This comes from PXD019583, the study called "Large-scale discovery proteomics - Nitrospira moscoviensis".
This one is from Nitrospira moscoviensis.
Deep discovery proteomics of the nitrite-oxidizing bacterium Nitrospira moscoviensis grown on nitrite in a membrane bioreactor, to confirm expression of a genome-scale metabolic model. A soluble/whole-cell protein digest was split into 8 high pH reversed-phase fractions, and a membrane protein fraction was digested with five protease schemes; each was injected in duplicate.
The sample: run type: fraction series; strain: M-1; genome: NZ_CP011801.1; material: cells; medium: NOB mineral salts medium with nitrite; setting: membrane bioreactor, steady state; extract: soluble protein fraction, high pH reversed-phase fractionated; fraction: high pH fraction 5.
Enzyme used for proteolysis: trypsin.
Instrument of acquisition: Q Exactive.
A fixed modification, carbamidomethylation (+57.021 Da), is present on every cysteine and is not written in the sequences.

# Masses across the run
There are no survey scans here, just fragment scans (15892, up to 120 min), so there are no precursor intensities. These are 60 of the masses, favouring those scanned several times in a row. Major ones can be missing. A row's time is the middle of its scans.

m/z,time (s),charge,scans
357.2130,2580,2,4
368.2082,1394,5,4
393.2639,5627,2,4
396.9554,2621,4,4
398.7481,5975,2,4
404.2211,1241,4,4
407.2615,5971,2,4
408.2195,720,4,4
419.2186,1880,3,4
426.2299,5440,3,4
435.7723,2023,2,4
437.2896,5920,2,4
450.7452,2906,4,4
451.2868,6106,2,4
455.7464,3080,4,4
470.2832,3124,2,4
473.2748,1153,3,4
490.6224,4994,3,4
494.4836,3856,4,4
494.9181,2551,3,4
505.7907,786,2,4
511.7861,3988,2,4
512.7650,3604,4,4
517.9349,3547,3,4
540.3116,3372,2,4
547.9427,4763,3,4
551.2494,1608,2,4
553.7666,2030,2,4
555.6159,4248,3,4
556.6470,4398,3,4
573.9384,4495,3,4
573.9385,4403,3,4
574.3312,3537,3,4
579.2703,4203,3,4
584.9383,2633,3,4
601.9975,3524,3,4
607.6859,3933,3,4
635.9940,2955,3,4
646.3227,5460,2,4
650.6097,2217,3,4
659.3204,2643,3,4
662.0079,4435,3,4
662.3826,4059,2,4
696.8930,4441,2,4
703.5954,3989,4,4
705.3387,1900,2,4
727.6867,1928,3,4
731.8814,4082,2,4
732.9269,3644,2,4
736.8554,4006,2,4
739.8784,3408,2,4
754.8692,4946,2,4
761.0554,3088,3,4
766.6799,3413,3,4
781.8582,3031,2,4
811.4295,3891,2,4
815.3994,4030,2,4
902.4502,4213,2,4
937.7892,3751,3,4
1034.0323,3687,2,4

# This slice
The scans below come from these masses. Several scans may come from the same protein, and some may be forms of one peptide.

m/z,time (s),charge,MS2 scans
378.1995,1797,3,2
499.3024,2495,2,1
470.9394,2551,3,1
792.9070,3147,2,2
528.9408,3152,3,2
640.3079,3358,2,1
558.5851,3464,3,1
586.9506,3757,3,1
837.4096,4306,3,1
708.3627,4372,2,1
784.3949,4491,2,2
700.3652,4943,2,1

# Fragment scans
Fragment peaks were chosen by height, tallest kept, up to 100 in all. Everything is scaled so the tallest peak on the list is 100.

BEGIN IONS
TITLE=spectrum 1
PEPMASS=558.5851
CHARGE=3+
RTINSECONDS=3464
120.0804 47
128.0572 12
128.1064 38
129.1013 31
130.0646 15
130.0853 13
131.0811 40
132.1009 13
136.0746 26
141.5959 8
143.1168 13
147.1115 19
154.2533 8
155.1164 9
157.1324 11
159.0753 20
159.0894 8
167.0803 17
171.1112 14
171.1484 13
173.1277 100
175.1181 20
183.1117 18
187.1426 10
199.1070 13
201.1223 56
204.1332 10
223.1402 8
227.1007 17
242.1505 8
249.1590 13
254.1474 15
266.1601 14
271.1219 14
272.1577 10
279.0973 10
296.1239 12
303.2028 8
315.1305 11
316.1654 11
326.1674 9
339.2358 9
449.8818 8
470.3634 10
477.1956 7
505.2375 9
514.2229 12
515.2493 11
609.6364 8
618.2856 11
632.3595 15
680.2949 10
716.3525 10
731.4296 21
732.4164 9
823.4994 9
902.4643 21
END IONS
Best candidate: unknown

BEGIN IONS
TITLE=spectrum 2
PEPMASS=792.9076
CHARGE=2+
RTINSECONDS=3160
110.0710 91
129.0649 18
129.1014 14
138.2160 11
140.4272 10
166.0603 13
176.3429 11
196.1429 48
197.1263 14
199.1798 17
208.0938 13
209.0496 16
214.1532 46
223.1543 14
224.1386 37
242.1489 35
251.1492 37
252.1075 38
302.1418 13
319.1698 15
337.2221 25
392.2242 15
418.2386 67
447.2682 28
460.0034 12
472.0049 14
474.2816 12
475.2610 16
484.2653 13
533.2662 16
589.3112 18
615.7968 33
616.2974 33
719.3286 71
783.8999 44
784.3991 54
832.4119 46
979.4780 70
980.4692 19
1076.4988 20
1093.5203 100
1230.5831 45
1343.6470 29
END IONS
Best candidate: QILHNFIGEDVSGR (confidence 99%)
Protein: Uncharacterized protein (NITMOv2_2530, A0A0K2GDC5)
Matched peaks: imm(H) at 110.0710, a2 at 214.1532, int(LH-28) at 223.1543, b2-18 at 224.1386, b2 at 242.1489, int(LH) at 251.1492, int(HN) at 252.1075, y3-17 at 302.1418, y3 at 319.1698, b3-18 at 337.2221, y4 at 418.2386, b4-18 at 474.2816, b4-17 at 475.2610, y5 at 533.2662, b5-17 at 589.3112, y11^2 at 615.7968, y11^2 M+1 at 616.2974, y7 at 719.3286, p-18^2 at 783.8999, p-17^2 at 784.3991, y8 at 832.4119, y9 at 979.4780, y10-17 at 1076.4988, y10 at 1093.5203, y11 at 1230.5831

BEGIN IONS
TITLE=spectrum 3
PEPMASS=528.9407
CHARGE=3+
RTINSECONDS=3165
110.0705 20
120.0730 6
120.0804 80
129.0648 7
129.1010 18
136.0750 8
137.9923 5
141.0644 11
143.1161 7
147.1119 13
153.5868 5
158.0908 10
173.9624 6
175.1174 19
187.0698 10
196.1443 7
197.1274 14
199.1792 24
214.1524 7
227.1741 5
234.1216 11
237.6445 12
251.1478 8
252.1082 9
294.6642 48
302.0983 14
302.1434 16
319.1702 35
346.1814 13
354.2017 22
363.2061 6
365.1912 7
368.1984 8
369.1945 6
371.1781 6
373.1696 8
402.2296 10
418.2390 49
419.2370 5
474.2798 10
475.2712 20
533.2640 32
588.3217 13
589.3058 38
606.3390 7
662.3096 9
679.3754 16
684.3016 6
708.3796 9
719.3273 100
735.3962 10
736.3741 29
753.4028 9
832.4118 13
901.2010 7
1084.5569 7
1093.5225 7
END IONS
Same neutral mass as scan 2, at another charge and at about the same time. Recurring here: scan 2's y3, y4, y5, y7, y8 and y10.
Best candidate: QILHNFIGEDVSGR (confidence 99%)
Protein: Uncharacterized protein (NITMOv2_2530, A0A0K2GDC5)
Matched peaks: imm(H) at 110.0705, imm(F) at 120.0804, y1-17 at 158.0908, y1 at 175.1174, int(GE) at 187.0698, int(IL-28) at 199.1792, a2 at 214.1524, int(IL) at 227.1741, b4-18^2 at 237.6445, int(LH) at 251.1478, int(HN) at 252.1082, b5-18^2 at 294.6642, int(GED) at 302.0983, y3-17 at 302.1434, y3 at 319.1702, int(LHN) at 365.1912, b6-18^2 at 368.1984, y4 at 418.2390, b4-18 at 474.2798, b4-17 at 475.2712, y5 at 533.2640, b5-18 at 588.3217, b5-17 at 589.3058, b5 at 606.3390, y6 at 662.3096, y7 at 719.3273, b6-18 at 735.3962, b6-17 at 736.3741, b6 at 753.4028, y8 at 832.4118, y10 at 1093.5225

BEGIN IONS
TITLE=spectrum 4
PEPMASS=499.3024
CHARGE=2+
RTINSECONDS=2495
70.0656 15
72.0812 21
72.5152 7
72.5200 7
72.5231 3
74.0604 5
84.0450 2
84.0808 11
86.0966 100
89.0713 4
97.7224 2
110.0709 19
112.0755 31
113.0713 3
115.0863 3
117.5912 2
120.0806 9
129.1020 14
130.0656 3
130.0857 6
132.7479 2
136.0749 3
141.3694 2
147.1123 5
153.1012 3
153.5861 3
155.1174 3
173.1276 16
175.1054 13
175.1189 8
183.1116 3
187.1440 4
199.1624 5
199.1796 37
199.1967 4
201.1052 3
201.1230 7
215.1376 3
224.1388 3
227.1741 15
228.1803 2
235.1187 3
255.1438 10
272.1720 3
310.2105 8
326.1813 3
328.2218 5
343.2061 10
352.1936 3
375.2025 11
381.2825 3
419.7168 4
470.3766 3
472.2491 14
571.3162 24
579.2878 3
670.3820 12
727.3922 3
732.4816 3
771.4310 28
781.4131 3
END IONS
Best candidate: LLTVVEAPR (confidence 99%)
Protein: Probable inorganic carbon transporter subunit DabA (dabA, A0A0K2GK39)
Matched peaks: imm(P) at 70.0656, imm(V) at 72.0812, imm(T) at 74.0604, imm(E-18) at 84.0450, imm(L/I) at 86.0966, int(TV-28) at 173.1276, y1 at 175.1189, int(TV-18) at 183.1116, int(LT-28) at 187.1440, a2 at 199.1796, int(TV) at 201.1230, int(LT) at 215.1376, b2 at 227.1741, y2-17 at 255.1438, y2 at 272.1720, b3-18 at 310.2105, y3-17 at 326.1813, b3 at 328.2218, y3 at 343.2061, y4 at 472.2491, y5 at 571.3162, y6 at 670.3820, y7 at 771.4310

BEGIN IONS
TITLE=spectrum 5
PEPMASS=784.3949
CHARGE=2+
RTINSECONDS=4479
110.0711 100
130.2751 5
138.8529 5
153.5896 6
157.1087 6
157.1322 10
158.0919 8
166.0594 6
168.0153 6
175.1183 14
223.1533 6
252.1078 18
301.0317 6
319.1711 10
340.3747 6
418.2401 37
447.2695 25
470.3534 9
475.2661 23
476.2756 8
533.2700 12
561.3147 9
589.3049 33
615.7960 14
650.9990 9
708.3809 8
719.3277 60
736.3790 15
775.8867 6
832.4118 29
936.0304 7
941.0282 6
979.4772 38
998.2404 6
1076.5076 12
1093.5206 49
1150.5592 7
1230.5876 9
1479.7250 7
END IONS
Relative to scan 3, the neutral mass is about 17.03 Da lighter. Shared peaks include that scan's y1, y3, y4, y5, y7, y8 and y10. Shifted by that mass: scan 3's b5 to 589.3049, b6 to 736.3790.
Best candidate: (-17.03)-QILHNFIGEDVSGR (confidence 99%)
Protein: Uncharacterized protein (NITMOv2_2530, A0A0K2GDC5)
Matched peaks: imm(H) at 110.0711, y1-18 at 157.1087, y1-17 at 158.0919, y1 at 175.1183, int(HN) at 252.1078, y3 at 319.1711, y4 at 418.2401, a4 at 447.2695, b4 at 475.2661, y5 at 533.2700, a5 at 561.3147, b5 at 589.3049, y11^2 at 615.7960, a6 at 708.3809, y7 at 719.3277, b6 at 736.3790, p-17^2 at 775.8867, y8 at 832.4118, y9 at 979.4772, y10-17 at 1076.5076, y10 at 1093.5206, b10 at 1150.5592, y11 at 1230.5876

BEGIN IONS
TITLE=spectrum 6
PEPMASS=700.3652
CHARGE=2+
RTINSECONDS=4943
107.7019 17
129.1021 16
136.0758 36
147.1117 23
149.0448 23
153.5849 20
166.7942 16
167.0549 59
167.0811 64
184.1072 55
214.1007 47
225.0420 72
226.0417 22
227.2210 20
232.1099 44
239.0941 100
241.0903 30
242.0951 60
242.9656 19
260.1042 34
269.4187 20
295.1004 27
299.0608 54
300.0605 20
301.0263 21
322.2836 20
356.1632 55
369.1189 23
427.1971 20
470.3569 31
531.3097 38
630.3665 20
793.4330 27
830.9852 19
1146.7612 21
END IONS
Best candidate: QMIAYYVAELAK (confidence 90%)
Protein: Uncharacterized protein (NITMOv2_3275, A0A0K2GFD5)
Matched peaks: y1-18 at 129.1021, imm(Y) at 136.0758, y1 at 147.1117, a2 at 232.1099, b2-18 at 242.0951, b2 at 260.1042, b3-17 at 356.1632, b4-17 at 427.1971, y5 at 531.3097, y7 at 793.4330

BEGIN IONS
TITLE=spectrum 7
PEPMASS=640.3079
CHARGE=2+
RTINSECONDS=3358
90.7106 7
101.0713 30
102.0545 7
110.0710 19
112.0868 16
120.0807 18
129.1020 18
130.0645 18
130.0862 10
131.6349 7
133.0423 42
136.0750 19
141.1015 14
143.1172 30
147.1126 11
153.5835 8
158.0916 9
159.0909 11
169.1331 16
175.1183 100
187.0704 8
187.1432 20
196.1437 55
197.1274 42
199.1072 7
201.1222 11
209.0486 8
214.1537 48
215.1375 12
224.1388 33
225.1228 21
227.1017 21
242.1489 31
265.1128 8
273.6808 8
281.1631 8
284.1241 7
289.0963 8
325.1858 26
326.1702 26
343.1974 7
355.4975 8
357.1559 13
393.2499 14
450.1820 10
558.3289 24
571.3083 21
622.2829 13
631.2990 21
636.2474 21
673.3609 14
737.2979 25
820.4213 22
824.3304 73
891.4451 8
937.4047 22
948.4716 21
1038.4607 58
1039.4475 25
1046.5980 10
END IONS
Best candidate: QLTLSTWCDR (confidence 99%)
Protein: Probable inorganic carbon transporter subunit DabA (dabA, A0A0K2GK39)
Matched peaks: a1 at 101.0713, imm(R-17) at 112.0868, imm(C(cam)) at 133.0423, y1-17 at 158.0916, imm(W) at 159.0909, y1 at 175.1183, int(LT-28) at 187.1432, int(LT-18) at 197.1274, int(LS) at 201.1222, a2 at 214.1537, int(LT) at 215.1375, b2-18 at 224.1388, b2-17 at 225.1228, b2 at 242.1489, b3-18 at 325.1858, b3-17 at 326.1702, b3 at 343.1974, p-18^2 at 631.2990, y4 at 636.2474, y5 at 737.2979, y6 at 824.3304, y7 at 937.4047, y8 at 1038.4607

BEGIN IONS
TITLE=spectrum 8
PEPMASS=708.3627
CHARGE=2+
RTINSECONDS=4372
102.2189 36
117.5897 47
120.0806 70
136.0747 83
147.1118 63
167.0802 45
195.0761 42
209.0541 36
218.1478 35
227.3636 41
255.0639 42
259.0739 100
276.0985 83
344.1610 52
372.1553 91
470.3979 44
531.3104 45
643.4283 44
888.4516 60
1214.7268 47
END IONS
Relative to scan 6, this peptide measures about 16.00 Da heavier. Shared peaks include that scan's y1 and y5. Shifted by that mass: that scan's b2 to 276.0985.
Best candidate: QM(+15.99)IAYYVAELAK (confidence 90%)
Protein: Uncharacterized protein (NITMOv2_3275, A0A0K2GFD5)
Matched peaks: imm(Y) at 136.0747, y1 at 147.1118, y2 at 218.1478, b2-17 at 259.0739, b2 at 276.0985, b3-17 at 372.1553, y5 at 531.3104

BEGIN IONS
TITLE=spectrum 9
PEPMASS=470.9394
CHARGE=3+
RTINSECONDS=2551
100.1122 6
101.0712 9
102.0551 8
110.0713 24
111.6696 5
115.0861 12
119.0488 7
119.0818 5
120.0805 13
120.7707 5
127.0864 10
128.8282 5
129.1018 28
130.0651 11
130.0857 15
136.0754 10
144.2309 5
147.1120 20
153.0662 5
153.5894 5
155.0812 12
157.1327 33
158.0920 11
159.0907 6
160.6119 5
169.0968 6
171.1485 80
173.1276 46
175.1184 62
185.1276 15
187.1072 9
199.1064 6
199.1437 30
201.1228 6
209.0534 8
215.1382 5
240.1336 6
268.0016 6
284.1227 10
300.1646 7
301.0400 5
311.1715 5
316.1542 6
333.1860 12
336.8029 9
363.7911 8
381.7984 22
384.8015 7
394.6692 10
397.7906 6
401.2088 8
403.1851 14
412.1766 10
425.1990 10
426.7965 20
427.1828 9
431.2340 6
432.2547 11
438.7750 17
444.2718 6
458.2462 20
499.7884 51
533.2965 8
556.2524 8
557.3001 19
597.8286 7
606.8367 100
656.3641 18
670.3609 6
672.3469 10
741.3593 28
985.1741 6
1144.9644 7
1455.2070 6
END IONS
Best candidate: VVVDTLNRLPER (confidence 99%)
Protein: Putative enzyme (NITMOv2_3378, A0A0K2GFN1)
Matched peaks: imm(E) at 102.0551, y1-17 at 158.0920, a2 at 171.1485, y1 at 175.1184, b2 at 199.1437, y3 at 401.2088, y8^2 at 499.7884, y9^2 at 557.3001, y10-18^2 at 597.8286, y10^2 at 606.8367, y11^2 at 656.3641

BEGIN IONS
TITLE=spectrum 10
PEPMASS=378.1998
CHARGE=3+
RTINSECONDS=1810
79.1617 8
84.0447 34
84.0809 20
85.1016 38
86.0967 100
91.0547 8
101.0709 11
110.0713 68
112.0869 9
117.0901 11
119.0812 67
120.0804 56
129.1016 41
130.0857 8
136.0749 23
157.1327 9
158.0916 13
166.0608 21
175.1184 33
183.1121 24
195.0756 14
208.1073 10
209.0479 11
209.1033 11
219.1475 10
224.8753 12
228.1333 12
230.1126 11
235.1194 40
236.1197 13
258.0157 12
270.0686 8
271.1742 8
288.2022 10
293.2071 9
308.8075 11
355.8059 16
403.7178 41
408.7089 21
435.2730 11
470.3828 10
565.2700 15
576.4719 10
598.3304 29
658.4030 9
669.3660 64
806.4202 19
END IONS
Best candidate: TQPHAYFLR (confidence 99%)
Protein: Probable inorganic carbon transporter subunit DabA (dabA, A0A0K2GK39)
Matched peaks: imm(Q-17) at 84.0447, imm(L/I) at 86.0967, imm(Q) at 101.0709, imm(H) at 110.0713, imm(R-17) at 112.0869, imm(F) at 120.0804, imm(Y) at 136.0749, y1-17 at 158.0916, y1 at 175.1184, int(HA) at 209.1033, b2 at 230.1126, int(PH) at 235.1194, y2-17 at 271.1742, y2 at 288.2022, y6^2 at 403.7178, y3 at 435.2730, y4 at 598.3304, y5 at 669.3660, y6 at 806.4202

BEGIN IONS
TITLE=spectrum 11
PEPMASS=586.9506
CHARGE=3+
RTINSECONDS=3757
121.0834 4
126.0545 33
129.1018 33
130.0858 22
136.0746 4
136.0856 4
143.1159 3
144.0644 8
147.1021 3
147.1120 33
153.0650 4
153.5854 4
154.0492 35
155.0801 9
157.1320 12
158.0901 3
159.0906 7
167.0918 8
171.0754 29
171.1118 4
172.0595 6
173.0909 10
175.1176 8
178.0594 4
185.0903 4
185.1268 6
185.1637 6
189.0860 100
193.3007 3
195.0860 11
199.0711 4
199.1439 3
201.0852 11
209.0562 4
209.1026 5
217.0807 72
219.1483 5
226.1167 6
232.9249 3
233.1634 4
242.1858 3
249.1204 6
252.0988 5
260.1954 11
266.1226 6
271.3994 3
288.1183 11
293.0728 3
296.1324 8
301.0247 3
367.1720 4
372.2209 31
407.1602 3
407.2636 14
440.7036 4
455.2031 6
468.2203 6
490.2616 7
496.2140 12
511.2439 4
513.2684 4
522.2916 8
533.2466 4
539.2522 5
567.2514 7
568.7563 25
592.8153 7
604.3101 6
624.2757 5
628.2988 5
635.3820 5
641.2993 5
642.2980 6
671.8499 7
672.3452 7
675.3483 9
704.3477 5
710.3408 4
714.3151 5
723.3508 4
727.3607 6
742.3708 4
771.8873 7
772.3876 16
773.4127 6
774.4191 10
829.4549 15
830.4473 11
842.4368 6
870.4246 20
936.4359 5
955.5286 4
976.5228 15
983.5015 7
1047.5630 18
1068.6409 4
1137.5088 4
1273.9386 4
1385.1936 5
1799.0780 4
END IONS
Best candidate: SEAETGHAFGHLDFLK (confidence 99%)
Protein: Rubrerythrin (rbr, A0A0K2GJA4)
Matched peaks: y1-18 at 129.1018, y1-17 at 130.0858, y1 at 147.1120, a2 at 189.0860, b2-18 at 199.0711, b2 at 217.0807, y2-18 at 242.1858, y2 at 260.1954, int(GHA) at 266.1226, b3 at 288.1183, int(TGH) at 296.1324, int(TGHA) at 367.1720, y3 at 407.2636, y4 at 522.2916, y10^2 at 592.8153, y5 at 635.3820, y12^2 at 671.8499, y12^2 M+1 at 672.3452, y13-18^2 at 727.3607, y14^2 at 771.8873, y7 at 829.4549, y8 at 976.5228, y9 at 1047.5630

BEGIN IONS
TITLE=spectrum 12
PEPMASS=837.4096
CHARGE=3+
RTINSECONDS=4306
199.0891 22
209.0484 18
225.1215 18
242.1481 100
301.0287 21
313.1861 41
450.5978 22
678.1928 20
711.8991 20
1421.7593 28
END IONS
Best candidate: LQALN(+0.98)GDGGM(+15.99)DPSLVNAGHALDLSK (confidence 55%); alternatively something unlisted (confidence 45%)
Protein: Probable inorganic carbon transporter subunit DabA (dabA, A0A0K2GK39), if the peptide is right
Matched peaks: b2-17 at 225.1215, b2 at 242.1481, b3 at 313.1861, y14 at 1421.7593

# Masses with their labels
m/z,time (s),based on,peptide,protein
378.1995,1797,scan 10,TQPHAYFLR,dabA
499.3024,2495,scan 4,LLTVVEAPR,dabA
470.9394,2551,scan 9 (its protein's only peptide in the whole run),VVVDTLNRLPER,Putative enzyme (A0A0K2GFN1) (rests on one peptide)
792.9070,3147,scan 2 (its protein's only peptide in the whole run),QILHNFIGEDVSGR,Uncharacterized protein (A0A0K2GDC5) (rests on one peptide)
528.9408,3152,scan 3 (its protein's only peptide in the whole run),QILHNFIGEDVSGR,Uncharacterized protein (A0A0K2GDC5) (rests on one peptide)
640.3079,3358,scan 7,QLTLSTWCDR,dabA
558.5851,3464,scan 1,unassigned,-
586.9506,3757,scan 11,SEAETGHAFGHLDFLK,rbr
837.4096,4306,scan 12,LQALN(+0.98)GDGGM(+15.99)DPSLVNAGHALDLSK (uncertain),"dabA, if the peptide is right"
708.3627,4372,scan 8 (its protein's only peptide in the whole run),QM(+15.99)IAYYVAELAK,Uncharacterized protein (A0A0K2GFD5) (rests on one peptide)
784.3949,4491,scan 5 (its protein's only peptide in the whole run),(-17.03)-QILHNFIGEDVSGR,Uncharacterized protein (A0A0K2GDC5) (rests on one peptide)
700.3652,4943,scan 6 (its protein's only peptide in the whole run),QMIAYYVAELAK,Uncharacterized protein (A0A0K2GFD5) (rests on one peptide)

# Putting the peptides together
- Scans 4, 7 and 10: 3 peptides of Probable inorganic carbon transporter subunit DabA (dabA, A0A0K2GK39). These scans cover residues 176-185, 347-355 and 1016-1024 of its 1079 residues. Scan 12 may belong here too.